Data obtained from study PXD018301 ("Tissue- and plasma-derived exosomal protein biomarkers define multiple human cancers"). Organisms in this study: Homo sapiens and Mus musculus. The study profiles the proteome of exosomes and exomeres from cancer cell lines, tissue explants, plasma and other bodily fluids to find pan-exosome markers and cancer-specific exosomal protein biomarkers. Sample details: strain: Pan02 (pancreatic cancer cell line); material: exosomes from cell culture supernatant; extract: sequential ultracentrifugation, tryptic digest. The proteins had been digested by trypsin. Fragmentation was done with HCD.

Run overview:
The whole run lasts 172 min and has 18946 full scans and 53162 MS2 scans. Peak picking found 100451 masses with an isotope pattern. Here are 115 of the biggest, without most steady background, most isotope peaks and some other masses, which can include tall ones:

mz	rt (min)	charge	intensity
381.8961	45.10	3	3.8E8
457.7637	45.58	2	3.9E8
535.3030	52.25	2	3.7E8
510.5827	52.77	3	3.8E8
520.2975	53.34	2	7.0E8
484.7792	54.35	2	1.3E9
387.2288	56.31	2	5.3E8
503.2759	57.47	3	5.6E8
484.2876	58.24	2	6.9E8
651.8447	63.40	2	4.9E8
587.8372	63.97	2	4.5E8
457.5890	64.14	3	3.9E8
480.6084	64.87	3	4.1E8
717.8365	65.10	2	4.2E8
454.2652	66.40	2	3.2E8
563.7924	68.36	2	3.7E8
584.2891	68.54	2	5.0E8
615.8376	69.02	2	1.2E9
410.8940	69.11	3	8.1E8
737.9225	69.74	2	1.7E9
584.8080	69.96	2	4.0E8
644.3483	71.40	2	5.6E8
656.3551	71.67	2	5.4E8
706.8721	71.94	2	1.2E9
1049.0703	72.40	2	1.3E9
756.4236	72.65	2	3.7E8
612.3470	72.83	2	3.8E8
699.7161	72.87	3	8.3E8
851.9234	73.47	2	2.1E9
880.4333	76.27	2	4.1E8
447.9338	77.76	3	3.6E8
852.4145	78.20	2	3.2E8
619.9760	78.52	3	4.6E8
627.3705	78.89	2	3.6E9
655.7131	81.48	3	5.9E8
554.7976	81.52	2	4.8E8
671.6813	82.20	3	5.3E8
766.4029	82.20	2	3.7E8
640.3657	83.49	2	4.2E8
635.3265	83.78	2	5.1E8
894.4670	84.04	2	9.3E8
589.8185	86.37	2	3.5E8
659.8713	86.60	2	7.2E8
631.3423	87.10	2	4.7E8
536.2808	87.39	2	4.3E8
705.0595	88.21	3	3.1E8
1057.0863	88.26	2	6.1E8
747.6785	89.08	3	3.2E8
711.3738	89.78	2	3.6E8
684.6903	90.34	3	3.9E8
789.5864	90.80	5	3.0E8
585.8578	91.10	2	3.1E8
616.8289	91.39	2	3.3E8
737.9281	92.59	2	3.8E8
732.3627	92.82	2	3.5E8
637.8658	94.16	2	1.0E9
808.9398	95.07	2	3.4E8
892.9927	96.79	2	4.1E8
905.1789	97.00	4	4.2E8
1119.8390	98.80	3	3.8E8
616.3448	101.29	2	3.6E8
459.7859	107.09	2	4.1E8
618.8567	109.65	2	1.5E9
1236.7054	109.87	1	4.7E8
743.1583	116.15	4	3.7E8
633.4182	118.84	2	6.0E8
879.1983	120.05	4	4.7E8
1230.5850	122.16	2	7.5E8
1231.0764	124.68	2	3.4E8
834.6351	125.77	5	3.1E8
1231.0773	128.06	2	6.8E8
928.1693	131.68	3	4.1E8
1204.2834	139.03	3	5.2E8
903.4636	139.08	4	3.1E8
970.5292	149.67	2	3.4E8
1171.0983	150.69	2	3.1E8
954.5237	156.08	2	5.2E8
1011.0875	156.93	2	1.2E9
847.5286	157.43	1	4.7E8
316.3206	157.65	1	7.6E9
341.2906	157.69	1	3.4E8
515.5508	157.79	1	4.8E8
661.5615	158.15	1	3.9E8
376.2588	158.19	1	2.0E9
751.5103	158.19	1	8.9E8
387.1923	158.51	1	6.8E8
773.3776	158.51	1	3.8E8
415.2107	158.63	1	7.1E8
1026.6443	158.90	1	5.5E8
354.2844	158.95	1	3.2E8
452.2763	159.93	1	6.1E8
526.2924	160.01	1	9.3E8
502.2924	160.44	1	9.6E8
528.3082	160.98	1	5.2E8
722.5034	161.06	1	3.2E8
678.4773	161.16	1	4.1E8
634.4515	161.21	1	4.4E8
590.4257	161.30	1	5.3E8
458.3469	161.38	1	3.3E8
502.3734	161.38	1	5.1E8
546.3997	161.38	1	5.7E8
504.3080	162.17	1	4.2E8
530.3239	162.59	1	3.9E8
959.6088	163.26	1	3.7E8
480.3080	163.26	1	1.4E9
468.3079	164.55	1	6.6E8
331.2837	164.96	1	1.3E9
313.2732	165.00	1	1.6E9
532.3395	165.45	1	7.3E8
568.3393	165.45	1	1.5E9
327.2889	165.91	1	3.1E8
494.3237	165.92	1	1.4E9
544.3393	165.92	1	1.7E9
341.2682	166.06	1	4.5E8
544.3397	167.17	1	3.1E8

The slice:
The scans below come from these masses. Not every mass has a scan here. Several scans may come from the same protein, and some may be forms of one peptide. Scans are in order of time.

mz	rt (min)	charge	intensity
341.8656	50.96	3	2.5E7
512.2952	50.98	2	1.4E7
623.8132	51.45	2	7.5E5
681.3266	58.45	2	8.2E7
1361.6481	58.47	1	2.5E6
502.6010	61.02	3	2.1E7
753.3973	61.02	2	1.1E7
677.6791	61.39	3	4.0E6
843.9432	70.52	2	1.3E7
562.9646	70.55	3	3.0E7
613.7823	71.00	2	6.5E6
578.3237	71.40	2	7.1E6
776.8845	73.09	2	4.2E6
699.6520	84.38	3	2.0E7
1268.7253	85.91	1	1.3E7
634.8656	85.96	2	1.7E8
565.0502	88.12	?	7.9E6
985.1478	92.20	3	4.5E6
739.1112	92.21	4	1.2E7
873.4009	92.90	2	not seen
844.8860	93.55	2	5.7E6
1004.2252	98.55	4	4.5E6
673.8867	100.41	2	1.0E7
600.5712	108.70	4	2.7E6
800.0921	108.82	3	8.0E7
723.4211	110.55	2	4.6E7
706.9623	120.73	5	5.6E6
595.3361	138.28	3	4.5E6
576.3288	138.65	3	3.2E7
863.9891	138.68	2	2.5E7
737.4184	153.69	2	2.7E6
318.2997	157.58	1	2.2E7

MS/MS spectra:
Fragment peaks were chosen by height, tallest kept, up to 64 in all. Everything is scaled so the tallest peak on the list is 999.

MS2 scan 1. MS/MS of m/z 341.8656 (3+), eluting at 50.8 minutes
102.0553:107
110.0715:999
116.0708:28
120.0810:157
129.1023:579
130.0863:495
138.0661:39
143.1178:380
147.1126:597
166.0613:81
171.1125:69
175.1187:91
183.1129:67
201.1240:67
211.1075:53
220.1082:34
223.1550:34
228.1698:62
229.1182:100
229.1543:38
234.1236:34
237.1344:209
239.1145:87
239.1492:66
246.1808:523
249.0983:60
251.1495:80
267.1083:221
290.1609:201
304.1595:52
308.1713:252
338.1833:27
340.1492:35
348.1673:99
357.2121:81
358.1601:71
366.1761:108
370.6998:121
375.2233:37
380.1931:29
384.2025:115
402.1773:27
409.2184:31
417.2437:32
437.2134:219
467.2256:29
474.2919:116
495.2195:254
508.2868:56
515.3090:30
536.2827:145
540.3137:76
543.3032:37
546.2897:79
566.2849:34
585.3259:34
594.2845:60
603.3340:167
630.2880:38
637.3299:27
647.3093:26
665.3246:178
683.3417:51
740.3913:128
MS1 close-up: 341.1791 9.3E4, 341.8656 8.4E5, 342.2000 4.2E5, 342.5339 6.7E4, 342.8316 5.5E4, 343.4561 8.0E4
Proposed peptide: IGLHEVEVK
ID confidence: 99%
Fragment assignments: 110.0715 -> imm(H); 147.1126 -> y1+; 129.1023 -> y1-H2O+; 246.1808 -> y2+; 130.0863 -> y1-NH3+; 143.1178 -> a2+; 495.2195 -> int(HEVE); 308.1713 -> int(GLH); 267.1083 -> int(HE); 437.2134 -> int(GLHE); 603.3340 -> y5+; 740.3913 -> y6+; 370.6998 -> y6++; 474.2919 -> y4+; 366.1761 -> int(HEV); 102.0553 -> imm(E); 229.1182 -> int(EV); 348.1673 -> int(HEV-H2O); 239.1145 -> int(HE-CO); 357.2121 -> y3-H2O+; 251.1495 -> int(LH); 358.1601 -> int(EVE); 171.1125 -> b2+; 201.1240 -> int(EV-CO); 228.1698 -> y2-H2O+; 249.0983 -> int(HE-H2O); 211.1075 -> int(EV-H2O); 229.1543 -> y2-NH3+; 375.2233 -> y3+; 340.1492 -> int(EVE-H2O); 585.3259 -> y5-H2O+; 223.1550 -> int(LH-CO); 380.1931 -> int(LHE)

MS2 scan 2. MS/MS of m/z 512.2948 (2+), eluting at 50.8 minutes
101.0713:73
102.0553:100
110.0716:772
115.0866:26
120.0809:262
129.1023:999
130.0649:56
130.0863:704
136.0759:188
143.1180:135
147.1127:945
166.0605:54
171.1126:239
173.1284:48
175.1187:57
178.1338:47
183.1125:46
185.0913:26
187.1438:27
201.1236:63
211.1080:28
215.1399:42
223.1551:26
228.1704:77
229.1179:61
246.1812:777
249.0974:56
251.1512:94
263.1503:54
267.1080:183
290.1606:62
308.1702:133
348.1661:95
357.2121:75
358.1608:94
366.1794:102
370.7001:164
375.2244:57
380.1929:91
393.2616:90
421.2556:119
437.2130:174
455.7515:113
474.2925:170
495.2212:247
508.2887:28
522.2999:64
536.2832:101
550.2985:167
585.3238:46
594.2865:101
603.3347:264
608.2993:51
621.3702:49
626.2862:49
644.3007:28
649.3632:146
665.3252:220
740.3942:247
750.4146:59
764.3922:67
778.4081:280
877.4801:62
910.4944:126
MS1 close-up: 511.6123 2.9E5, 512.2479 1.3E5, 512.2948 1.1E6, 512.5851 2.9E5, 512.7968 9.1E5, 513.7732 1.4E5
The same neutral mass as scan 1, at another charge and at about the same time. The peaks in common include that scan's b2+, y1+, y2+, y3+, y4+, y5+, y6+ and y6++.
Proposed peptide: IGLHEVEVK
ID confidence: 99%
Fragment assignments: 129.1023 -> y1-H2O+; 147.1127 -> y1+; 246.1812 -> y2+; 110.0716 -> imm(H); 130.0863 -> y1-NH3+; 778.4081 -> b7+; 603.3347 -> y5+; 740.3942 -> y6+; 495.2212 -> int(HEVE); 171.1126 -> b2+; 267.1080 -> int(HE); 437.2130 -> int(GLHE); 474.2925 -> y4+; 550.2985 -> b5+; 370.7001 -> y6++; 649.3632 -> b6+; 143.1180 -> a2+; 308.1702 -> int(GLH); 910.4944 -> y8+; 421.2556 -> b4+; 455.7515 -> y8++; 366.1794 -> int(HEV); 102.0553 -> imm(E); 348.1661 -> int(HEV-H2O); 358.1608 -> int(EVE); 251.1512 -> int(LH); 380.1929 -> int(LHE); 393.2616 -> a4+; 228.1704 -> y2-H2O+; 357.2121 -> y3-H2O+; 522.2999 -> a5+; 201.1236 -> int(EV-CO); 877.4801 -> b8+; 229.1179 -> int(EV); 750.4146 -> a7+; 375.2244 -> y3+; 249.0974 -> int(HE-H2O); 621.3702 -> a6+; 585.3238 -> y5-H2O+; 211.1080 -> int(EV-H2O); 223.1551 -> int(LH-CO)

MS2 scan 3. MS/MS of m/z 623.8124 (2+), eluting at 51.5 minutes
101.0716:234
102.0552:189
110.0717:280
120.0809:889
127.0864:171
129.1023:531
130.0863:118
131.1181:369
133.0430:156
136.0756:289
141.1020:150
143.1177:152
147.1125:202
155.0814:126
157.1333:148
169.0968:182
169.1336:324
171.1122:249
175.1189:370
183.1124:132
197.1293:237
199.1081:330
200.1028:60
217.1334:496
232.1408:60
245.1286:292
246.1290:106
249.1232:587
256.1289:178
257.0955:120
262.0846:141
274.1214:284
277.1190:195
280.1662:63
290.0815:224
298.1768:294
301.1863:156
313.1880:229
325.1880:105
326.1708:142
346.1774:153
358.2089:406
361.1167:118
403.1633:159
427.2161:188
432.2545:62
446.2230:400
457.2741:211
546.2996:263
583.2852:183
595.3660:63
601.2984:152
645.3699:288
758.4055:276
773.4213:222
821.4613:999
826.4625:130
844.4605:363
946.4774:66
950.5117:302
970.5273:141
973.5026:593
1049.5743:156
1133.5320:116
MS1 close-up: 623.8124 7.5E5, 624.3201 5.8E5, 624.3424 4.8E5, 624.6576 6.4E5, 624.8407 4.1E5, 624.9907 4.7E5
Proposed peptide: IC[+57.0215]EAQVNSLGR
ID confidence: 99%
Fragment assignments: 973.5026 -> y9+; 175.1189 -> y1+; 844.4605 -> y8+; 645.3699 -> y6+; 274.1214 -> b2+; 546.2996 -> y5+; 101.0716 -> imm(Q); 773.4213 -> y7+; 102.0552 -> imm(E); 403.1633 -> b3+; 133.0430 -> imm(C(cam)); 1133.5320 -> y10+; 246.1290 -> a2+; 432.2545 -> y4+; 232.1408 -> y2+

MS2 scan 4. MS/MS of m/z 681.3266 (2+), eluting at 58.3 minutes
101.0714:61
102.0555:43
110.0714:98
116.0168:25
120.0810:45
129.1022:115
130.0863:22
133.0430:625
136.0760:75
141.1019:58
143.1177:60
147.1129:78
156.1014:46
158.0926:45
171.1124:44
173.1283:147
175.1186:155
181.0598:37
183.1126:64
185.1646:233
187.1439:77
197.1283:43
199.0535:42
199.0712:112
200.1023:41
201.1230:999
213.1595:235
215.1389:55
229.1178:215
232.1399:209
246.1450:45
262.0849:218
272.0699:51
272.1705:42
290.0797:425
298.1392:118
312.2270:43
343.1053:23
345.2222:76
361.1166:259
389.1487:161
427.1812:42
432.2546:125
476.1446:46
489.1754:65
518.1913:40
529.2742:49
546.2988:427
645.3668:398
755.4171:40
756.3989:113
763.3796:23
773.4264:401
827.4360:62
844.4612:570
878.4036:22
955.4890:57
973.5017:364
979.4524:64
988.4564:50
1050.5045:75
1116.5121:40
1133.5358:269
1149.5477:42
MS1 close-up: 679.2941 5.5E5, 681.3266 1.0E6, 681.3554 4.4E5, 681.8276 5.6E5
Compared with scan 3, this peptide measures about 115.03 Da heavier. Recurring here: scan 3's y2+, y4+, y5+, y6+, y7+, y8+, y9+ and y10+. Shifted by that mass: that scan's b2+ to 389.1487 (b3+ here), b3+ to 518.1913 (b4+ here).
Proposed peptide: DIC[+57.0215]EAQVNSLGR
ID confidence: 99%
Fragment assignments: 201.1230 -> a2+; 133.0430 -> imm(C(cam)); 844.4612 -> y8+; 546.2988 -> y5+; 290.0797 -> int(C[+57.0215]E); 773.4264 -> y7+; 645.3668 -> y6+; 973.5017 -> y9+; 1133.5358 -> y10+; 361.1166 -> int(C[+57.0215]EA); 262.0849 -> int(C[+57.0215]E-CO); 229.1178 -> b2+; 232.1399 -> y2+; 389.1487 -> b3+; 175.1186 -> y1+; 432.2546 -> y4+; 756.3989 -> y7-NH3+; 345.2222 -> y3+; 489.1754 -> int(C[+57.0215]EAQ); 827.4360 -> y8-NH3+; 101.0714 -> imm(Q); 143.1177 -> int(LG-CO); 955.4890 -> y9-H2O+; 272.0699 -> int(C[+57.0215]E-H2O); 529.2742 -> y5-NH3+; 158.0926 -> y1-NH3+; 171.1124 -> int(LG); 102.0555 -> imm(E); 200.1023 -> int(AQ); 1116.5121 -> y10-NH3+; 518.1913 -> b4+; 755.4171 -> y7-H2O+; 343.1053 -> int(C[+57.0215]EA-H2O)

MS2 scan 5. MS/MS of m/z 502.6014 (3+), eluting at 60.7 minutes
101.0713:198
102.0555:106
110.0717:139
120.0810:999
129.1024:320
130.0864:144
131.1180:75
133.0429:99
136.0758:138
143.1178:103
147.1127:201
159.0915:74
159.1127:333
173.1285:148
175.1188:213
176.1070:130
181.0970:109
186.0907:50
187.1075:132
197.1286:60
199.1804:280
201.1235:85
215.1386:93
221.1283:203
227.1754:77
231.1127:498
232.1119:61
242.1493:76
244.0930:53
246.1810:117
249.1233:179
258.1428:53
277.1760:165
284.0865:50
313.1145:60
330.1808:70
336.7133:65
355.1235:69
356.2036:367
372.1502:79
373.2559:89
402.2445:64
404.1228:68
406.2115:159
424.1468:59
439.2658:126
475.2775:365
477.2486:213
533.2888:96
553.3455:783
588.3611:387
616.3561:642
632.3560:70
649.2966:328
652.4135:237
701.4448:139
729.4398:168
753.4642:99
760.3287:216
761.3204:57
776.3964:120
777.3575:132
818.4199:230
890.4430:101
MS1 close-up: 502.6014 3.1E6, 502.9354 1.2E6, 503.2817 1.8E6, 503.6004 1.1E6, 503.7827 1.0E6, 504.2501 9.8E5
Proposed peptide: RAQFILQGDAC[+57.0215]VK
ID confidence: 99%
Fragment assignments: 120.0810 -> imm(F); 616.3561 -> b5+; 588.3611 -> a5+; 356.2036 -> b3+; 649.2966 -> y6+; 129.1024 -> y1-H2O+; 760.3287 -> y7-NH3+; 477.2486 -> y4+; 147.1127 -> y1+; 101.0713 -> imm(Q); 729.4398 -> b6+; 406.2115 -> y3+; 130.0864 -> y1-NH3+; 701.4448 -> a6+; 777.3575 -> y7+; 246.1810 -> y2+; 890.4430 -> y8+; 133.0429 -> imm(C(cam)); 372.1502 -> int(QGDA); 404.1228 -> int(GDAC[+57.0215]); 244.0930 -> int(GDA)

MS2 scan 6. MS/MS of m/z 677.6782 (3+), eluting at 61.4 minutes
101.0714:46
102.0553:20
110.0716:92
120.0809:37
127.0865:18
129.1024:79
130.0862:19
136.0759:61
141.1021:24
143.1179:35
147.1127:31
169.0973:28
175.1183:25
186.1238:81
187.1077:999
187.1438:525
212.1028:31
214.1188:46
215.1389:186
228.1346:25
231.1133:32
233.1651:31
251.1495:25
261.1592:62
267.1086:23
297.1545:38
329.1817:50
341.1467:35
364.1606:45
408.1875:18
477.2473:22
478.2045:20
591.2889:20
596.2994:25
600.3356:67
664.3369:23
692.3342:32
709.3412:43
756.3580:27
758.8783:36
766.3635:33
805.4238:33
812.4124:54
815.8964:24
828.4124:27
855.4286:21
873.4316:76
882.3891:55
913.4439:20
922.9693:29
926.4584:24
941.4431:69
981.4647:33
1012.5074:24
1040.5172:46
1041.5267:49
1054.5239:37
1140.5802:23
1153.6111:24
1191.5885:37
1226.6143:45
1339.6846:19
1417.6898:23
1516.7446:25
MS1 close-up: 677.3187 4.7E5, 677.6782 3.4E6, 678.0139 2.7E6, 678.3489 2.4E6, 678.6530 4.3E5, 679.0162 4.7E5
Proposed peptide: TLNPEHLGQGGVQREEVPA
ID confidence: 90%
Fragment assignments: 187.1077 -> y2+; 187.1438 -> a2+; 215.1389 -> b2+; 110.0716 -> imm(H); 873.4316 -> b16++; 329.1817 -> b3+; 1041.5267 -> y10+; 214.1188 -> int(GGV); 101.0714 -> imm(Q); 1226.6143 -> y12+; 364.1606 -> int(PEH); 341.1467 -> int(NPE); 805.4238 -> b7+; 692.3342 -> b6+; 212.1028 -> int(NP); 922.9693 -> b17++; 169.0973 -> y2-H2O+; 828.4124 -> y7+; 251.1495 -> int(HL); 228.1346 -> int(LN); 267.1086 -> int(EH); 664.3369 -> a6+; 477.2473 -> int(PEHL); 102.0553 -> imm(E); 478.2045 -> int(NPEH); 1339.6846 -> y13+

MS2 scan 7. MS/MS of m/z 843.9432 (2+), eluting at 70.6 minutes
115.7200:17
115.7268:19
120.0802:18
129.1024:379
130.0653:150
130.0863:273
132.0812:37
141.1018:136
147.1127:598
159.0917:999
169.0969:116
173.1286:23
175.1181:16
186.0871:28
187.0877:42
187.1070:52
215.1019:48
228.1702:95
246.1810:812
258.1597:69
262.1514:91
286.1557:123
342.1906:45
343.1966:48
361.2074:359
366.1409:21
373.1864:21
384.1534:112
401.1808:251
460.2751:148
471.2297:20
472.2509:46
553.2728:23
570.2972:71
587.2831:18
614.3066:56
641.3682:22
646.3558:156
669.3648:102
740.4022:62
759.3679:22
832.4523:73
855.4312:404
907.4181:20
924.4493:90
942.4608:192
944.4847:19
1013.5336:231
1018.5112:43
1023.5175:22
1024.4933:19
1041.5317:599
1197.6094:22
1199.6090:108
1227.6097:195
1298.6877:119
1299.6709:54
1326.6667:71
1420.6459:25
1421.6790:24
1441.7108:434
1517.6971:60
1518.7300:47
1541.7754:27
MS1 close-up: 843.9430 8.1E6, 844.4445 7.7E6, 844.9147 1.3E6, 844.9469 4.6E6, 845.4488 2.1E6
Proposed peptide: GQREVVADSVWVDVK
ID confidence: 99%
Fragment assignments: 159.0917 -> imm(W); 246.1810 -> y2+; 1041.5317 -> b10+; 147.1127 -> y1+; 1441.7108 -> b13+; 855.4312 -> b8+; 129.1024 -> y1-H2O+; 361.2074 -> y3+; 130.0863 -> y1-NH3+; 401.1808 -> int(WVD); 1013.5336 -> a10+; 1227.6097 -> b11+; 942.4608 -> b9+; 646.3558 -> y5+; 460.2751 -> y4+; 286.1557 -> int(VW); 1298.6877 -> a12+; 169.0969 -> int(SV-H2O); 1199.6090 -> a11+; 669.3648 -> b6+; 228.1702 -> y2-H2O+; 924.4493 -> b9-H2O+; 832.4523 -> y7+; 570.2972 -> b5+; 1326.6667 -> b12+; 258.1597 -> int(VW-CO); 740.4022 -> b7+; 614.3066 -> b11++; 187.1070 -> int(SV); 215.1019 -> int(VD); 343.1966 -> y3-H2O+; 472.2509 -> int(SVWV); 342.1906 -> b3+; 1018.5112 -> y9+; 186.0871 -> b2+; 553.2728 -> b5-NH3+; 641.3682 -> a6+; 1023.5175 -> b10-H2O+; 373.1864 -> int(SVW); 471.2297 -> b4+; 1024.4933 -> b10-NH3+

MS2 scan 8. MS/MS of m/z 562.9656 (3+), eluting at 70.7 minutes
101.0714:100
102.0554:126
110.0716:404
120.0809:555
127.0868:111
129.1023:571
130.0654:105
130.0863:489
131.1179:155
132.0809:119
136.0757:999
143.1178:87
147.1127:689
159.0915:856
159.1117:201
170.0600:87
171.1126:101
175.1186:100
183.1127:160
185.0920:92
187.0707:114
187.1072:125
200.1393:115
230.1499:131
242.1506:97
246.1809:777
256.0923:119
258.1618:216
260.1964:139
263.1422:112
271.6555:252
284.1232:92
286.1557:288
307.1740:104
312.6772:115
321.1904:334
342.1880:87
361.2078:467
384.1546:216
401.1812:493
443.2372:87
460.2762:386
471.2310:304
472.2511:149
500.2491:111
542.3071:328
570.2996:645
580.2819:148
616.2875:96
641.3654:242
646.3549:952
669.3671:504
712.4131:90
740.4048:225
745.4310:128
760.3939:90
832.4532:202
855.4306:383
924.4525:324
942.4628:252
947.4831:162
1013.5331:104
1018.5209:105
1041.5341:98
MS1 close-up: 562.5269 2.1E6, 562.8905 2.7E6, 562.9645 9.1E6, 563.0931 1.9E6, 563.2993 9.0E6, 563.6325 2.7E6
The same neutral mass as scan 7, in a different charge state and at about the same time. Shared peaks include scan 7's b10+, y1+, y2+, y3+, y4+, y5+, y7+ and y9+.
Proposed peptide: GQREVVADSVWVDVK
ID confidence: 99%
Fragment assignments: 646.3549 -> y5+; 159.0915 -> imm(W); 246.1809 -> y2+; 147.1127 -> y1+; 570.2996 -> b5+; 129.1023 -> y1-H2O+; 669.3671 -> b6+; 401.1812 -> int(WVD); 130.0863 -> y1-NH3+; 361.2078 -> y3+; 460.2762 -> y4+; 855.4306 -> b8+; 542.3071 -> a5+; 924.4525 -> b9-H2O+; 471.2310 -> b4+; 286.1557 -> int(VW); 942.4628 -> b9+; 740.4048 -> b7+; 258.1618 -> int(VW-CO); 832.4532 -> y7+; 159.1117 -> int(SV-CO); 947.4831 -> y8+; 745.4310 -> y6+; 102.0554 -> imm(E); 187.1072 -> int(SV); 187.0707 -> int(AD); 500.2491 -> int(VWVD); 1018.5209 -> y9+; 1013.5331 -> a10+; 171.1126 -> int(VA); 101.0714 -> imm(Q); 1041.5341 -> b10+; 712.4131 -> a7+; 342.1880 -> b3+; 143.1178 -> int(VA-CO); 443.2372 -> a4+

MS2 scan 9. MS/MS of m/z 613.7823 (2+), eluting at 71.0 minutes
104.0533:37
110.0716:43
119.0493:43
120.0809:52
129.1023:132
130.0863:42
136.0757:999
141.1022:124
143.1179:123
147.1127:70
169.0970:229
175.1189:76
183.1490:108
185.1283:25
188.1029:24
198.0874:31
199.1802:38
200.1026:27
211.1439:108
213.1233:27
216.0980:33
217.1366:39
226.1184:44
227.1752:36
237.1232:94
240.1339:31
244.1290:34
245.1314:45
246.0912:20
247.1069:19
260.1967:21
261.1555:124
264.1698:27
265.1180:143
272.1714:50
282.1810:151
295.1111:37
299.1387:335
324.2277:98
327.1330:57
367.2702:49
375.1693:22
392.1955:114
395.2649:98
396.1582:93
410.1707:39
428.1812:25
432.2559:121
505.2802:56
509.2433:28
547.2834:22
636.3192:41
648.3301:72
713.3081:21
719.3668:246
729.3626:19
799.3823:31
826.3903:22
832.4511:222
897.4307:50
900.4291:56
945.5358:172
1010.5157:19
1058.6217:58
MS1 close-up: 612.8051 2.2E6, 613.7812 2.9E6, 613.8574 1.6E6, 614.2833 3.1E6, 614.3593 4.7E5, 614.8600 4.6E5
Proposed peptide: YYTYMIMNK
ID confidence: 99%
Fragment assignments: 136.0757 -> imm(Y); 299.1387 -> a2+; 129.1023 -> y1-H2O+; 261.1555 -> y2+; 392.1955 -> y3+; 396.1582 -> int(TYM); 147.1127 -> y1+; 327.1330 -> b2+; 505.2802 -> y4+; 900.4291 -> y7+; 130.0863 -> y1-NH3+; 636.3192 -> y5+; 410.1707 -> b3-H2O+; 104.0533 -> imm(M); 244.1290 -> y2-NH3+; 799.3823 -> y6+; 509.2433 -> int(TYMI); 428.1812 -> b3+; 375.1693 -> y3-NH3+
Likely co-fragmented peptide: APILIATDVASR (2+), giving 169.0970 -> b2+; 175.1189 -> y1+; 282.1810 -> b3+; 395.2649 -> b4+; 432.2559 -> y4+; 547.2834 -> y5+; 648.3301 -> y6+; 719.3668 -> y7+; 832.4511 -> y8+; 945.5358 -> y9+; 1058.6217 -> y10+

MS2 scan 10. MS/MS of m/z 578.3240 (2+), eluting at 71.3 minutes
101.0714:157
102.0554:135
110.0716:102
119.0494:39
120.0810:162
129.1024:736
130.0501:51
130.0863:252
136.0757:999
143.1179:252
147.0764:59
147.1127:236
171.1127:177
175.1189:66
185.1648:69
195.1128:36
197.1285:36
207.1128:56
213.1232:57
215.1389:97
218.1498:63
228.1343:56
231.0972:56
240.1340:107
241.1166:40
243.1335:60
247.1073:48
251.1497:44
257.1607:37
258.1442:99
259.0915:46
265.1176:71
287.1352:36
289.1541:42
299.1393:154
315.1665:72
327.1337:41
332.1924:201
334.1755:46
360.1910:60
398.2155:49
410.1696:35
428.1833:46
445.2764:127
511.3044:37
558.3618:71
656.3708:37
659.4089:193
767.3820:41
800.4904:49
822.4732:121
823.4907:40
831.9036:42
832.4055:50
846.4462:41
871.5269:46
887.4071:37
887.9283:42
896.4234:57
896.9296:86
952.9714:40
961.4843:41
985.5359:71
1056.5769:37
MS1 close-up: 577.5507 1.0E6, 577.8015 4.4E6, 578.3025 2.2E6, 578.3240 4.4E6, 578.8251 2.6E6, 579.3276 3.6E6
Proposed peptide: VAYYTLINAK
ID confidence: 99%
Fragment assignments: 136.0757 -> imm(Y); 129.1024 -> y1-H2O+; 130.0863 -> y1-NH3+; 143.1179 -> a2+; 147.1127 -> y1+; 332.1924 -> y3+; 659.4089 -> y6+; 171.1127 -> b2+; 299.1393 -> int(YY-CO); 445.2764 -> y4+; 822.4732 -> y7+; 215.1389 -> int(TL); 315.1665 -> y3-NH3+; 558.3618 -> y5+; 985.5359 -> y8+; 265.1176 -> int(YT); 218.1498 -> y2+; 228.1343 -> int(IN); 247.1073 -> int(YT-H2O); 334.1755 -> b3+; 428.1833 -> int(YYT); 327.1337 -> int(YY); 1056.5769 -> y9+; 197.1285 -> int(TL-H2O); 410.1696 -> int(YYT-H2O)

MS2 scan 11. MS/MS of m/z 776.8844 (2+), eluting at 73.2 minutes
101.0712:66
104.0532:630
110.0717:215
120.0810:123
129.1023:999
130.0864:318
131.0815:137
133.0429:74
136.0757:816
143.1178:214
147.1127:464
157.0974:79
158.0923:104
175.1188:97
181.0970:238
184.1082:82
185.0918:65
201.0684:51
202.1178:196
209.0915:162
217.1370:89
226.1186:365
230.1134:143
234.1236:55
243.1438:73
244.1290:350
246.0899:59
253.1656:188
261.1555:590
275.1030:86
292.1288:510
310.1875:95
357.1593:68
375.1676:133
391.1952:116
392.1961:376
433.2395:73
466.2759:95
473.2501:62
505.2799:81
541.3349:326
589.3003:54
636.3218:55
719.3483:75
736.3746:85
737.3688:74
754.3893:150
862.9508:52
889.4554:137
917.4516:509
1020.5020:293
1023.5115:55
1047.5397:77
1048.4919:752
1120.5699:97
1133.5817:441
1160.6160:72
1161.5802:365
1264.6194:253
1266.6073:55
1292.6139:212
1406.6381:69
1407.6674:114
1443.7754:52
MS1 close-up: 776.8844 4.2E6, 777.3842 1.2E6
Against scan 9, this peptide measures about 326.20 Da heavier. The peaks in common include that scan's y1+, y2+, y3+, y4+ and y5+. Shifted by that mass: scan 9's b3+ to 754.3893 (b5+ here).
Proposed peptide: [+57.0215]-IRYYTYMIMNK
ID confidence: 65%
Fragment assignments: 129.1023 -> y1-H2O+; 136.0757 -> imm(Y); 1048.4919 -> b7+; 104.0532 -> imm(M); 261.1555 -> y2+; 917.4516 -> b6+; 147.1127 -> y1+; 1133.5817 -> a8+; 392.1961 -> y3+; 1161.5802 -> b8+; 244.1290 -> y2-NH3+; 130.0864 -> y1-NH3+; 1020.5020 -> a7+; 1264.6194 -> a9+; 143.1178 -> a1+; 1292.6139 -> b9+; 754.3893 -> b5+; 889.4554 -> a6+; 375.1676 -> y3-NH3+; 310.1875 -> b2-NH3+; 736.3746 -> b5-H2O+; 505.2799 -> y4+; 737.3688 -> b5-NH3+; 243.1438 -> y2-H2O+; 473.2501 -> b3-NH3+; 246.0899 -> int(MN); 636.3218 -> y5+

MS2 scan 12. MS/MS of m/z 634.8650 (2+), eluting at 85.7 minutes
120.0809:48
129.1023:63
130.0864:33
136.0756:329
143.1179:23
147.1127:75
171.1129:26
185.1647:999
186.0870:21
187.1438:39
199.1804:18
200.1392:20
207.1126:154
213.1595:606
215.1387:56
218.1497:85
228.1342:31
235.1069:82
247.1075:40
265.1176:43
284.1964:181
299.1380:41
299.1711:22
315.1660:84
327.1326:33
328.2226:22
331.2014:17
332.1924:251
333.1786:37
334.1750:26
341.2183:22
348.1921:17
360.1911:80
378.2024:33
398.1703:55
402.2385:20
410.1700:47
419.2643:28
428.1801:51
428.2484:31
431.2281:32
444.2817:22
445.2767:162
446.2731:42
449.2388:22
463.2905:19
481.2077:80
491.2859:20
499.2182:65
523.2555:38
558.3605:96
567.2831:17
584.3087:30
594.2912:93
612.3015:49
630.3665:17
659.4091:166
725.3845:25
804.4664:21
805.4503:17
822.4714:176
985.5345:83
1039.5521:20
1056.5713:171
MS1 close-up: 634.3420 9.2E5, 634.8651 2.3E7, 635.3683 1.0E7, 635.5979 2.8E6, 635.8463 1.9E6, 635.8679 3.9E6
Against scan 10, the neutral mass is about 113.08 Da heavier. The peaks in common include scan 10's y2+, y3+, y4+, y5+, y6+, y7+, y8+ and y9+. Shifted by that mass: that scan's b2+ to 284.1964 (b3+ here).
Proposed peptide: LVAYYTLINAK
ID confidence: 99%
Fragment assignments: 185.1647 -> a2+; 213.1595 -> b2+; 136.0756 -> imm(Y); 332.1924 -> y3+; 284.1964 -> b3+; 822.4714 -> y7+; 1056.5713 -> y9+; 659.4091 -> y6+; 445.2767 -> y4+; 207.1126 -> int(AY-CO); 558.3605 -> y5+; 218.1497 -> y2+; 315.1660 -> y3-NH3+; 985.5345 -> y8+; 235.1069 -> int(AY); 360.1911 -> int(YTL-H2O); 147.1127 -> y1+; 499.2182 -> int(AYYT); 129.1023 -> y1-H2O+; 215.1387 -> int(TL); 398.1703 -> int(AYY); 428.1801 -> int(YYT); 410.1700 -> int(YYT-H2O); 265.1176 -> int(YT); 299.1380 -> int(YY-CO); 247.1075 -> int(YT-H2O); 187.1438 -> int(TL-CO); 130.0864 -> y1-NH3+; 327.1326 -> int(YY); 378.2024 -> int(YTL); 228.1342 -> int(IN); 428.2484 -> y4-NH3+; 171.1129 -> int(VA); 334.1750 -> int(VAY); 143.1179 -> int(VA-CO); 299.1711 -> int(INA); 328.2226 -> int(TLI); 341.2183 -> int(LIN); 186.0870 -> int(NA); 804.4664 -> y7-H2O+; 1039.5521 -> y9-NH3+; 491.2859 -> int(YTLI); 200.1392 -> y2-H2O+; 805.4503 -> y7-NH3+

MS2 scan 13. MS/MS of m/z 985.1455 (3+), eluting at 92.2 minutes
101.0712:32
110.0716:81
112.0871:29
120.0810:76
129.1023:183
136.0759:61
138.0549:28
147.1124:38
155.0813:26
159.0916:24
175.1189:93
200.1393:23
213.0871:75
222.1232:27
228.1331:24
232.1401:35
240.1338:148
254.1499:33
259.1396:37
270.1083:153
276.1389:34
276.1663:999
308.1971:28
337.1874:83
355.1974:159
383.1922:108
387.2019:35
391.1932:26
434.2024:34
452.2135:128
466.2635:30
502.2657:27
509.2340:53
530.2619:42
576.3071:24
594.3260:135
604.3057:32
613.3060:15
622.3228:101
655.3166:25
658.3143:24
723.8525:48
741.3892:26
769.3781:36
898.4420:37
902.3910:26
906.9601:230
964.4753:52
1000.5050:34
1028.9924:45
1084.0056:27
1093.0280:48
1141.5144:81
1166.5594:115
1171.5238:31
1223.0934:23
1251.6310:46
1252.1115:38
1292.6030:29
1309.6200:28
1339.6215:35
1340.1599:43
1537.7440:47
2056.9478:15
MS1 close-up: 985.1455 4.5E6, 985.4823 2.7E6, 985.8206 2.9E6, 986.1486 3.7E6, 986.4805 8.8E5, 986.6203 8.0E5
Proposed peptide: [-17.0265]-QKPDGIFQEDGPVIHQEMIGGFRDTR
ID confidence: 99%
Fragment assignments: 276.1663 -> y2+; 906.9601 -> y16++; 270.1083 -> int(PDG); 240.1338 -> b2+; 594.3260 -> a6+; 452.2135 -> b4+; 1166.5594 -> y20++; 383.1922 -> int(PDGI); 622.3228 -> b6+; 175.1189 -> y1+; 337.1874 -> b3+; 110.0716 -> imm(H); 1141.5144 -> b10+; 120.0810 -> imm(F); 213.0871 -> int(PD); 509.2340 -> b5+; 964.4753 -> y17++; 1093.0280 -> y19++; 723.8525 -> y12++; 1251.6310 -> y22++; 1028.9924 -> y18++; 530.2619 -> y4-NH3+; 898.4420 -> y16-NH3++; 259.1396 -> y2-NH3+; 769.3781 -> b7+; 1339.6215 -> b24++; 434.2024 -> b4-H2O+; 254.1499 -> int(GPV); 604.3057 -> b6-H2O+; 101.0712 -> imm(Q); 112.0871 -> imm(R-NH3); 1292.6030 -> y11-NH3+; 1309.6200 -> y11+; 222.1232 -> b2-H2O+; 1084.0056 -> y19-H2O++; 741.3892 -> a7+; 391.1932 -> y3+; 155.0813 -> int(GP); 655.3166 -> y11++; 658.3143 -> int(PDGIFQ); 228.1331 -> int(IGG); 1223.0934 -> y21++

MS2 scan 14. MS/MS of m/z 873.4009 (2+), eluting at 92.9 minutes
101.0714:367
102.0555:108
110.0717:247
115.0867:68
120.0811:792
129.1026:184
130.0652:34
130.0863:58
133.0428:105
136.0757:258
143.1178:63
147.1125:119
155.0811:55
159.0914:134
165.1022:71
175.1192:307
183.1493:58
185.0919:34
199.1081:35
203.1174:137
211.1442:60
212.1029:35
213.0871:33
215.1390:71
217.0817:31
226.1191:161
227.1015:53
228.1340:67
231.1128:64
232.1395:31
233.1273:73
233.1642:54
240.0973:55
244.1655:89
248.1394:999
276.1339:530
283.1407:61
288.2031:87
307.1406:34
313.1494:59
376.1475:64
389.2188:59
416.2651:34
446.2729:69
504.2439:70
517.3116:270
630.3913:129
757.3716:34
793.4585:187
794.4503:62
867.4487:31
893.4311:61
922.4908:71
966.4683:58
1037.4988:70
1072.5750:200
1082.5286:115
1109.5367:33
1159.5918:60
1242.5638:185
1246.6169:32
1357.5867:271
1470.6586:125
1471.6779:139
Proposed peptide: [+57.0215]-AFLDC[+57.0215]C[+57.0215]EYITQLR
ID confidence: 70%
Fragment assignments: 248.1394 -> a2+; 120.0811 -> imm(F); 276.1339 -> b2+; 101.0714 -> a1+; 175.1192 -> y1+; 1357.5867 -> y10+; 517.3116 -> y4+; 136.0757 -> imm(Y); 793.4585 -> y6+; 1242.5638 -> y9+; 630.3913 -> y5+; 1470.6586 -> y11+; 1082.5286 -> y8+; 102.0555 -> imm(E); 133.0428 -> imm(C(cam)); 288.2031 -> y2+; 215.1390 -> int(IT); 922.4908 -> y7+; 504.2439 -> b4+; 389.2188 -> b3+; 416.2651 -> y3+

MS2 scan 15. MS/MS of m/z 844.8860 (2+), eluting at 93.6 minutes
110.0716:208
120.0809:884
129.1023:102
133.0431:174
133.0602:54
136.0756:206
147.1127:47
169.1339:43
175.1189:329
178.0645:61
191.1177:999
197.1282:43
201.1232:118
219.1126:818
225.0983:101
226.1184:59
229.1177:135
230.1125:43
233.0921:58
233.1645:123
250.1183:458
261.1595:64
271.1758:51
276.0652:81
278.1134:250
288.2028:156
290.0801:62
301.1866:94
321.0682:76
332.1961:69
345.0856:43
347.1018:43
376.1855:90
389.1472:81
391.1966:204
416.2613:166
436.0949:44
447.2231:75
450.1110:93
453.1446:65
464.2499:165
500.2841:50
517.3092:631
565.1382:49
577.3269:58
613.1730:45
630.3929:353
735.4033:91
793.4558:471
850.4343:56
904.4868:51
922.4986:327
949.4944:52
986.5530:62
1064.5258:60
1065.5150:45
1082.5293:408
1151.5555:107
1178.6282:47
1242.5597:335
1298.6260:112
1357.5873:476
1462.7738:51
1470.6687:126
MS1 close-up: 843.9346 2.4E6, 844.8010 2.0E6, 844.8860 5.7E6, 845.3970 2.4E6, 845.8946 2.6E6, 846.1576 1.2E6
Proposed peptide: AFLDC[+57.0215]C[+57.0215]EYITQLR
ID confidence: 90%
Fragment assignments: 191.1177 -> a2+; 120.0809 -> imm(F); 219.1126 -> b2+; 517.3092 -> y4+; 1357.5873 -> y10+; 793.4558 -> y6+; 1082.5293 -> y8+; 630.3929 -> y5+; 1242.5597 -> y9+; 175.1189 -> y1+; 922.4986 -> y7+; 136.0756 -> imm(Y); 133.0431 -> imm(C(cam)); 416.2613 -> y3+; 288.2028 -> y2+; 229.1177 -> int(LD); 1470.6687 -> y11+; 233.1645 -> int(FL-CO); 201.1232 -> int(LD-CO); 450.1110 -> int(C[+57.0215]C[+57.0215]E); 376.1855 -> int(FLD); 389.1472 -> int(LDC[+57.0215]); 276.0652 -> int(DC[+57.0215]); 321.0682 -> int(C[+57.0215]C[+57.0215]); 447.2231 -> b4+; 332.1961 -> b3+; 453.1446 -> int(C[+57.0215]EY); 261.1595 -> int(FL); 290.0801 -> int(C[+57.0215]E); 1064.5258 -> y8-H2O+; 904.4868 -> y7-H2O+; 271.1758 -> y2-NH3+; 500.2841 -> y4-NH3+; 565.1382 -> int(DC[+57.0215]C[+57.0215]E); 613.1730 -> int(C[+57.0215]C[+57.0215]EY); 436.0949 -> int(DC[+57.0215]C[+57.0215]); 230.1125 -> int(TQ)

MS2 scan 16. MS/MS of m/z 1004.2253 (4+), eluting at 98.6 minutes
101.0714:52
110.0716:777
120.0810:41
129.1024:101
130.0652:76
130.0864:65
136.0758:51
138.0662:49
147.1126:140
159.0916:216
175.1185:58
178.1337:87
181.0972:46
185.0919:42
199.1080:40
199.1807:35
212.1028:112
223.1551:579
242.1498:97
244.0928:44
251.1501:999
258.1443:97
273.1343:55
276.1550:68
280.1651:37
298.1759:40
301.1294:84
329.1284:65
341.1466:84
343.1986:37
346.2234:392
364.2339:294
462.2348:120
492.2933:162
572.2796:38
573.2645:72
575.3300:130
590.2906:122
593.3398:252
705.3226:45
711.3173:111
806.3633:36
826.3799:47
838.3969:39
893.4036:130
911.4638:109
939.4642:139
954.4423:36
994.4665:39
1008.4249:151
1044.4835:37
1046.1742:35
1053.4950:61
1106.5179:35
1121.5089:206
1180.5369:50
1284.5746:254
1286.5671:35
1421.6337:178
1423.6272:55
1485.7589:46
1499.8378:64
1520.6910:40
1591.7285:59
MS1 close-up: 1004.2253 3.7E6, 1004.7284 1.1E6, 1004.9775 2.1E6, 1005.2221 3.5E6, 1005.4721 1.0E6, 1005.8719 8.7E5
Proposed peptide: no peptide assigned

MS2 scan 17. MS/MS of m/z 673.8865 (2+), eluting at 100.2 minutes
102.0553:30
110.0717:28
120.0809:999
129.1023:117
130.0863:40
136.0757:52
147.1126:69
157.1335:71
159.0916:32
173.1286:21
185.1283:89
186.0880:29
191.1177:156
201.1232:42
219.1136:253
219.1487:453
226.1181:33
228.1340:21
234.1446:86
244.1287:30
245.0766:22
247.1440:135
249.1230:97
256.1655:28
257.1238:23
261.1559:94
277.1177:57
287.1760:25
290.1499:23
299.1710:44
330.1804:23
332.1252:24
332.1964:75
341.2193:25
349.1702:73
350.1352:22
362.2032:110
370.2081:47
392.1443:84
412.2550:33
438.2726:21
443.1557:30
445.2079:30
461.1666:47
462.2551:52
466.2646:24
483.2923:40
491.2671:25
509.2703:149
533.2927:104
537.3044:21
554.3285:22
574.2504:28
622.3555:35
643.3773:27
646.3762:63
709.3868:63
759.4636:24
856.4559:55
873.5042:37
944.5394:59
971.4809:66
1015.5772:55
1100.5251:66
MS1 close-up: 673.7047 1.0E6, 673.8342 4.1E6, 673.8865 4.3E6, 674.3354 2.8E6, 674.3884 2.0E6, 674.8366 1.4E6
Proposed peptide: FALAANLIAIDSK
ID confidence: 99%
Fragment assignments: 120.0809 -> imm(F); 219.1136 -> b2+; 191.1177 -> a2+; 129.1023 -> y1-H2O+; 533.2927 -> y5+; 185.1283 -> int(AL); 234.1446 -> y2+; 332.1964 -> b3+; 349.1702 -> y3+; 157.1335 -> int(AL-CO); 147.1126 -> y1+; 646.3762 -> y6+; 944.5394 -> y9+; 1015.5772 -> y10+; 462.2551 -> y4+; 370.2081 -> int(LAAN); 299.1710 -> int(ANL); 130.0863 -> y1-NH3+; 873.5042 -> y8+; 412.2550 -> int(ANLI); 186.0880 -> int(AN); 256.1655 -> int(ALA); 341.2193 -> int(NLI); 759.4636 -> y7+; 257.1238 -> int(AAN); 228.1340 -> int(NL)

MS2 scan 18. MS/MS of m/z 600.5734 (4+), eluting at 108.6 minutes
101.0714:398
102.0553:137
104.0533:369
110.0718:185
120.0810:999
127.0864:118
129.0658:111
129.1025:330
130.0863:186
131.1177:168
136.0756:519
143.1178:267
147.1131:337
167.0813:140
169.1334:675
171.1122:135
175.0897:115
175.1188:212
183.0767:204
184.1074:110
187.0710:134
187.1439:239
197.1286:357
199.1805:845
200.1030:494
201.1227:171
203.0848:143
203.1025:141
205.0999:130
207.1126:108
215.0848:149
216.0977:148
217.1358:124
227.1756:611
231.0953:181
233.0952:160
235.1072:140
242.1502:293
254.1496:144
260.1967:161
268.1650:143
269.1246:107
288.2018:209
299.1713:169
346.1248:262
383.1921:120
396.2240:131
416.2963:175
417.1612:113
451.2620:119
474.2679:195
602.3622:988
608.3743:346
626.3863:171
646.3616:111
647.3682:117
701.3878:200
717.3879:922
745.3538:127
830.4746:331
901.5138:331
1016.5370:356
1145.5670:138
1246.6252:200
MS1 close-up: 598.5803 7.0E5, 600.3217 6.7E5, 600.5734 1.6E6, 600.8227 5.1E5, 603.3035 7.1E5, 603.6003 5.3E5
Proposed peptide: ILLQGTPVAQMTEDAIDGERLK as its M+1 isotope
ID confidence: 99%
Fragment assignments: 602.3622 -> y5+; 717.3879 -> y6+; 199.1805 -> a2+; 227.1756 -> b2+; 101.0714 -> imm(Q); 104.0533 -> imm(M); 1016.5370 -> y9+; 608.3743 -> b6-H2O+; 147.1131 -> y1+; 830.4746 -> y7+; 901.5138 -> y8+; 129.1025 -> y1-H2O+; 346.1248 -> int(TED); 1246.6252 -> y11+; 130.0863 -> y1-NH3+; 416.2963 -> y3+; 626.3863 -> b6+; 299.1713 -> int(LQG); 260.1967 -> y2+; 268.1650 -> int(PVA); 102.0553 -> imm(E); 396.2240 -> int(PVAQ); 451.2620 -> y8++; 417.1612 -> int(TEDA)

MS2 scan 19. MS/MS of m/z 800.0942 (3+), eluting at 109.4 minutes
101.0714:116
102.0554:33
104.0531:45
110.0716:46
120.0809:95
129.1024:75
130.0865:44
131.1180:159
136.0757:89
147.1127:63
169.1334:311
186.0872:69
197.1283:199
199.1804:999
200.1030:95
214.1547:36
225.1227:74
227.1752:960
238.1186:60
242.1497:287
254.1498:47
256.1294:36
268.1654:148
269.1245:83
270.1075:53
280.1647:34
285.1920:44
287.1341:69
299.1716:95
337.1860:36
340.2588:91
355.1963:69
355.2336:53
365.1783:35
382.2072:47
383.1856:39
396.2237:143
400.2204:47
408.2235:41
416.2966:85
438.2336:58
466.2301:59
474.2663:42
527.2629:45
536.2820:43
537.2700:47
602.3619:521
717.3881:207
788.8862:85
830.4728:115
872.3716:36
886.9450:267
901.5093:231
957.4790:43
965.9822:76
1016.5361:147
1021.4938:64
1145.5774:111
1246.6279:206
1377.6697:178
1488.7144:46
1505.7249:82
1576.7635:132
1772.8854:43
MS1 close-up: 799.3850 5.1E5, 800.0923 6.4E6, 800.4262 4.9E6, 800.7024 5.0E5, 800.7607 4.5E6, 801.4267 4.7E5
Proposed peptide: ILLQGTPVAQMTEDAIDGERLK
ID confidence: 99%
Fragment assignments: 199.1804 -> a2+; 227.1752 -> b2+; 602.3619 -> y5+; 169.1334 -> int(PV-CO); 242.1497 -> int(LQ); 886.9450 -> y16++; 901.5093 -> y8+; 717.3881 -> y6+; 1246.6279 -> y11+; 197.1283 -> int(PV); 1377.6697 -> y12+; 268.1654 -> int(PVA); 1016.5361 -> y9+; 396.2237 -> int(PVAQ); 1576.7635 -> y14+; 101.0714 -> imm(Q); 830.4728 -> y7+; 1145.5774 -> y10+; 200.1030 -> int(AQ); 299.1716 -> int(LQG); 340.2588 -> b3+; 788.8862 -> y14++; 416.2966 -> y3+; 269.1245 -> int(QGT-H2O); 1505.7249 -> y13+; 965.9822 -> y18++; 129.1024 -> y1-H2O+; 186.0872 -> int(QG); 287.1341 -> int(QGT); 355.1963 -> int(GTPV); 1021.4938 -> y19-NH3++; 147.1127 -> y1+; 238.1186 -> int(GTP-H2O); 355.2336 -> int(LLQ); 400.2204 -> int(LQGT); 104.0531 -> imm(M); 527.2629 -> int(PVAQM); 130.0865 -> y1-NH3+; 1772.8854 -> y16+; 256.1294 -> int(GTP); 214.1547 -> int(LQ-CO); 102.0554 -> imm(E)

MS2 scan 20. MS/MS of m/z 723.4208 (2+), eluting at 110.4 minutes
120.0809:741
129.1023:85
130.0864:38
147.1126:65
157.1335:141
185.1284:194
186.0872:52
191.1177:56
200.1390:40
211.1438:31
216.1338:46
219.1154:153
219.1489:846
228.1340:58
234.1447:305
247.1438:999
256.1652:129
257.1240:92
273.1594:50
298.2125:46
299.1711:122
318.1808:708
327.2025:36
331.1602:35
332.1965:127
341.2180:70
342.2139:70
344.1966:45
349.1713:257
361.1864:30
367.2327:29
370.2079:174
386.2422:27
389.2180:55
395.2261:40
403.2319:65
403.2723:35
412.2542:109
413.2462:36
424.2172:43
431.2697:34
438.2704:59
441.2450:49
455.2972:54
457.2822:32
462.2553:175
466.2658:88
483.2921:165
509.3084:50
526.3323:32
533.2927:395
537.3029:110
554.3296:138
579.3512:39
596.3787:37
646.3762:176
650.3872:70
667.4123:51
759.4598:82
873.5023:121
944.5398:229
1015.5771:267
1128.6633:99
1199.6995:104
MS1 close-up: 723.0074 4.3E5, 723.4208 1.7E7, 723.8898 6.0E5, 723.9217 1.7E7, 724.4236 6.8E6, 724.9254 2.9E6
Compared with scan 17, this peptide measures about 99.07 Da heavier. Shared peaks include that scan's y3+, y4+, y5+, y6+, y7+, y8+, y9+ and y10+. Moved by the same mass: scan 17's b2+ to 318.1808 (b3+ here), b3+ to 431.2697 (b4+ here).
Proposed peptide: VFALAANLIAIDSK
ID confidence: 99%
Fragment assignments: 247.1438 -> b2+; 219.1489 -> a2+; 120.0809 -> imm(F); 318.1808 -> b3+; 533.2927 -> y5+; 234.1447 -> y2+; 1015.5771 -> y10+; 349.1713 -> y3+; 944.5398 -> y9+; 185.1284 -> int(AL); 646.3762 -> y6+; 462.2553 -> y4+; 370.2079 -> int(LAAN); 157.1335 -> int(AL-CO); 256.1652 -> int(ALA); 332.1965 -> int(FAL); 299.1711 -> int(ANL); 873.5023 -> y8+; 412.2542 -> int(ANLI); 1199.6995 -> y12+; 1128.6633 -> y11+; 257.1240 -> int(AAN); 129.1023 -> y1-H2O+; 759.4598 -> y7+; 341.2180 -> int(NLI); 403.2319 -> int(FALA); 147.1126 -> y1+; 228.1340 -> int(NL); 186.0872 -> int(AN); 216.1338 -> y2-H2O+; 298.2125 -> int(LIA); 200.1390 -> int(NL-CO); 130.0864 -> y1-NH3+; 327.2025 -> int(ALAA); 403.2723 -> a4+; 331.1602 -> y3-H2O+; 431.2697 -> b4+

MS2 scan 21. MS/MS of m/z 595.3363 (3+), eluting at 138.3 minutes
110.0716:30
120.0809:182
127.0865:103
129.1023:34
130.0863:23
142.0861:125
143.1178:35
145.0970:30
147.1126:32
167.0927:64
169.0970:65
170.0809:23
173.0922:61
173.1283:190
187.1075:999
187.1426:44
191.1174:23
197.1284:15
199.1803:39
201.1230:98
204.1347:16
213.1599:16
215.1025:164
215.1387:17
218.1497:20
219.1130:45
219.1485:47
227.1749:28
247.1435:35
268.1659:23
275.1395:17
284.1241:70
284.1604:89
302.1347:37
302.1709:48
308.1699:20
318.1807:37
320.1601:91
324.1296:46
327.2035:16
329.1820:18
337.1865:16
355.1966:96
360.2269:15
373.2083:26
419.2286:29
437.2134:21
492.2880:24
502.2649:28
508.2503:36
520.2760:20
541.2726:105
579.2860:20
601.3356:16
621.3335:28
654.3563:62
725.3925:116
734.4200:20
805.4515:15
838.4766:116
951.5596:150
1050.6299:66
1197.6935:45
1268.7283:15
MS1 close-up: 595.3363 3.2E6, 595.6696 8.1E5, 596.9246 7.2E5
Proposed peptide: DVSLTAFVLIALH[+57.0215]EAK
ID confidence: 70%
Competing matches: DVSLTAFVLIALHE[+57.0215]AK 5%
Fragment assignments (top candidate): 187.1075 -> a2+; 120.0809 -> imm(F); 215.1025 -> b2+; 951.5596 -> y8+; 838.4766 -> y7+; 725.3925 -> y6+; 541.2726 -> y4+; 201.1230 -> y2-NH3+; 320.1601 -> int(TAF); 284.1604 -> int(SLT-H2O); 284.1241 -> b3-H2O+; 1050.6299 -> y9+; 654.3563 -> y5+; 173.0922 -> int(TA); 302.1709 -> int(SLT); 219.1485 -> int(FV-CO); 324.1296 -> int(H[+57.0215]E); 1197.6935 -> y10+; 219.1130 -> int(AF); 187.1426 -> int(LT-CO); 199.1803 -> int(LI-CO); 318.1807 -> int(AFV); 302.1347 -> b3+; 508.2503 -> int(ALH[+57.0215]E); 247.1435 -> int(FV); 129.1023 -> y1-H2O+; 147.1126 -> y1+; 145.0970 -> int(TA-CO); 110.0716 -> imm(H); 419.2286 -> int(TAFV); 227.1749 -> int(LI); 373.2083 -> int(SLTA); 130.0863 -> y1-NH3+; 191.1174 -> int(AF-CO); 437.2134 -> int(LH[+57.0215]E); 218.1497 -> y2+; 308.1699 -> int(LH[+57.0215]); 329.1820 -> y3-H2O+; 215.1387 -> int(LT); 213.1599 -> int(VL); 197.1284 -> int(LT-H2O); 1268.7283 -> y11+; 360.2269 -> int(FVL)

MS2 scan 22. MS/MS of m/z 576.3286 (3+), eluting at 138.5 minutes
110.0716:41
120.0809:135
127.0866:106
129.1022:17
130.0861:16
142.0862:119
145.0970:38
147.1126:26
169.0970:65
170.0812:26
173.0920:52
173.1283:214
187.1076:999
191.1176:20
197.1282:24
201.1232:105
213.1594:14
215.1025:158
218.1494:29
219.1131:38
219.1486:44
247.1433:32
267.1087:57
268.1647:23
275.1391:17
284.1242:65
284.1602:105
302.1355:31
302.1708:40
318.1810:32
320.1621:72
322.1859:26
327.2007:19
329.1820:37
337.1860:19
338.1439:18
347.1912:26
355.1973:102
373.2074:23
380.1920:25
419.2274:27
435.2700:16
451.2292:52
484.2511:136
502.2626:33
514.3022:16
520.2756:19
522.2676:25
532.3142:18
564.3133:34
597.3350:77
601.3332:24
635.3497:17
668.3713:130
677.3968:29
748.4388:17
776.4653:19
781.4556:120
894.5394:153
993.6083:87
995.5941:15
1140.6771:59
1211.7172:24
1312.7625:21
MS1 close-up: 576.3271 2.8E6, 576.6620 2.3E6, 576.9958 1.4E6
Proposed peptide: DVSLTAFVLIALHEAK
ID confidence: 99%
Fragment assignments: 187.1076 -> a2+; 215.1025 -> b2+; 894.5394 -> y8+; 484.2511 -> y4+; 120.0809 -> imm(F); 668.3713 -> y6+; 781.4556 -> y7+; 284.1602 -> int(SLT-H2O); 201.1232 -> y2-NH3+; 993.6083 -> y9+; 597.3350 -> y5+; 320.1621 -> int(TAF); 284.1242 -> b3-H2O+; 1140.6771 -> y10+; 267.1087 -> int(HE); 451.2292 -> int(ALHE); 173.0920 -> int(TA); 219.1486 -> int(FV-CO); 110.0716 -> imm(H); 302.1708 -> int(SLT); 145.0970 -> int(TA-CO); 219.1131 -> int(AF); 329.1820 -> y3-H2O+; 318.1810 -> int(AFV); 247.1433 -> int(FV); 302.1355 -> b3+; 218.1494 -> y2+; 419.2274 -> int(TAFV); 147.1126 -> y1+; 347.1912 -> y3+; 322.1859 -> int(ALH); 380.1920 -> int(LHE); 1211.7172 -> y11+; 373.2074 -> int(SLTA); 1312.7625 -> y12+; 191.1176 -> int(AF-CO); 338.1439 -> int(HEA); 129.1022 -> y1-H2O+; 435.2700 -> int(IALH); 130.0861 -> y1-NH3+; 213.1594 -> int(VL)

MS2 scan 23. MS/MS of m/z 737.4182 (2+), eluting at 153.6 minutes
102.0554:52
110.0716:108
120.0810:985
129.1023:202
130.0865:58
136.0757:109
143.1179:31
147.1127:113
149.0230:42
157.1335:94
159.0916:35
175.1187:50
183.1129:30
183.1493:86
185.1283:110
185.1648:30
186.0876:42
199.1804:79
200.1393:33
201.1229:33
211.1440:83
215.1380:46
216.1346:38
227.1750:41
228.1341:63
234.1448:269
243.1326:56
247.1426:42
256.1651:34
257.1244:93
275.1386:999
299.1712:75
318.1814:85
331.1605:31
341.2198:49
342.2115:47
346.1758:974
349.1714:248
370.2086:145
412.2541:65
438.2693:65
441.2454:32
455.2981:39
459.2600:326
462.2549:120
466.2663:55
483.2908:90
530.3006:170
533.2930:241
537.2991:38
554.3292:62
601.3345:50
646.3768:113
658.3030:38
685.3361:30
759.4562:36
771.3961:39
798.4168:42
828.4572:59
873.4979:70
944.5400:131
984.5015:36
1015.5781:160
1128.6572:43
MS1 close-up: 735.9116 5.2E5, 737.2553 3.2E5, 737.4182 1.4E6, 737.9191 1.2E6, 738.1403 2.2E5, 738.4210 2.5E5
Against scan 20, the neutral mass is about 27.99 Da heavier. The peaks in common include scan 20's y4+, y5+, y6+, y7+, y8+, y9+, y10+ and y11+. Shifted by that mass: scan 20's b2+ to 275.1386, b3+ to 346.1758, b4+ to 459.2600.
Proposed peptide: [+27.9949]-VFALAANLIAIDSK
ID confidence: 90%
Fragment assignments: 275.1386 -> b2+; 120.0810 -> imm(F); 346.1758 -> b3+; 459.2600 -> b4+; 234.1448 -> y2+; 349.1714 -> y3+; 533.2930 -> y5+; 129.1023 -> y1-H2O+; 530.3006 -> b5+; 1015.5781 -> y10+; 370.2086 -> int(LAAN); 944.5400 -> y9+; 462.2549 -> y4+; 147.1127 -> y1+; 646.3768 -> y6+; 185.1283 -> int(AL); 157.1335 -> int(AL-CO); 257.1244 -> int(AAN); 318.1814 -> a3+; 199.1804 -> int(LI-CO); 299.1712 -> int(ANL); 873.4979 -> y8+; 412.2541 -> int(ANLI); 228.1341 -> int(NL); 828.4572 -> b8+; 130.0865 -> y1-NH3+; 601.3345 -> b6+; 341.2198 -> int(NLI); 1128.6572 -> y11+; 247.1426 -> a2+; 186.0876 -> int(AN); 227.1750 -> int(LI); 216.1346 -> y2-H2O+; 759.4562 -> y7+; 256.1651 -> int(ALA); 200.1393 -> int(NL-CO); 441.2454 -> b4-H2O+; 331.1605 -> y3-H2O+

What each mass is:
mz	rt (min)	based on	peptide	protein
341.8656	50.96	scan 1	IGLHEVEVK	C3 of Bos taurus, a contaminant
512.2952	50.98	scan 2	IGLHEVEVK	C3 of Bos taurus, a contaminant
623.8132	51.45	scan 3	IC[+57.0215]EAQVNSLGR	C3 of Bos taurus, a contaminant
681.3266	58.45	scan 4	DIC[+57.0215]EAQVNSLGR	C3 of Bos taurus, a contaminant
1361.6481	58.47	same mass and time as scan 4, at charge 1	DIC[+57.0215]EAQVNSLGR	C3 of Bos taurus, a contaminant
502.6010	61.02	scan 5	RAQFILQGDAC[+57.0215]VK	C3 of Bos taurus, a contaminant
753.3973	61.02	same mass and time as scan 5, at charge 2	RAQFILQGDAC[+57.0215]VK	C3 of Bos taurus, a contaminant
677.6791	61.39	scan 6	TLNPEHLGQGGVQREEVPA	C3 of Bos taurus, a contaminant
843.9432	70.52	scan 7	GQREVVADSVWVDVK	C3 of Bos taurus, a contaminant
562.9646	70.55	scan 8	GQREVVADSVWVDVK	C3 of Bos taurus, a contaminant
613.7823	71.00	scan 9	YYTYMIMNK	C3 of Bos taurus, a contaminant
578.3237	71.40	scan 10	VAYYTLINAK	C3 of Bos taurus, a contaminant
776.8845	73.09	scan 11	[+57.0215]-IRYYTYMIMNK (uncertain)	C3 of Bos taurus, a contaminant, if the peptide is right
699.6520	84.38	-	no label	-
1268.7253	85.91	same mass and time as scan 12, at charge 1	LVAYYTLINAK	C3 of Bos taurus, a contaminant
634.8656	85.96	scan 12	LVAYYTLINAK	C3 of Bos taurus, a contaminant
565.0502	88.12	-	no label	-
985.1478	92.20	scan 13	[-17.0265]-QKPDGIFQEDGPVIHQEMIGGFRDTR	C3 of Bos taurus, a contaminant
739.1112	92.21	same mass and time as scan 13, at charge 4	[-17.0265]-QKPDGIFQEDGPVIHQEMIGGFRDTR	C3 of Bos taurus, a contaminant
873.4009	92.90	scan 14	[+57.0215]-AFLDC[+57.0215]C[+57.0215]EYITQLR (uncertain)	C3 of Bos taurus, a contaminant, if the peptide is right
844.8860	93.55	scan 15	AFLDC[+57.0215]C[+57.0215]EYITQLR	C3 of Bos taurus, a contaminant
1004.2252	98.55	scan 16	no label	-
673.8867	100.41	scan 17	FALAANLIAIDSK	C3 of Bos taurus, a contaminant
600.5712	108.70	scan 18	ILLQGTPVAQMTEDAIDGERLK as its M+1 isotope	C3 of Bos taurus, a contaminant
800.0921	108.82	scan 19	ILLQGTPVAQMTEDAIDGERLK	C3 of Bos taurus, a contaminant
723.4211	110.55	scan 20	VFALAANLIAIDSK	C3 of Bos taurus, a contaminant
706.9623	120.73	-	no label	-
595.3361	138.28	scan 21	DVSLTAFVLIALH[+57.0215]EAK (uncertain)	C3 of Bos taurus, a contaminant, if the peptide is right
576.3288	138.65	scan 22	DVSLTAFVLIALHEAK	C3 of Bos taurus, a contaminant
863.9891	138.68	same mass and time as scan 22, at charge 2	DVSLTAFVLIALHEAK	C3 of Bos taurus, a contaminant
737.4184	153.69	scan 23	[+27.9949]-VFALAANLIAIDSK	C3 of Bos taurus, a contaminant
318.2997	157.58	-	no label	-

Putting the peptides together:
- Scans 1, 2, 3, 4, 5, 6, 7, 8, 9, 10, 12, 13, 15, 17, 18, 19, 20, 22 and 23: 15 peptides of Complement C3 (C3, Q2UVX4, Bos taurus), a common contaminant. These scans cover residues 487-495, 529-554, 708-733, 904-912, 945-963, 979-1000, 1084-1097, 1111-1136 and 1139-1166 of its 1661 residues. Scans 11, 14 and 21 may belong here too.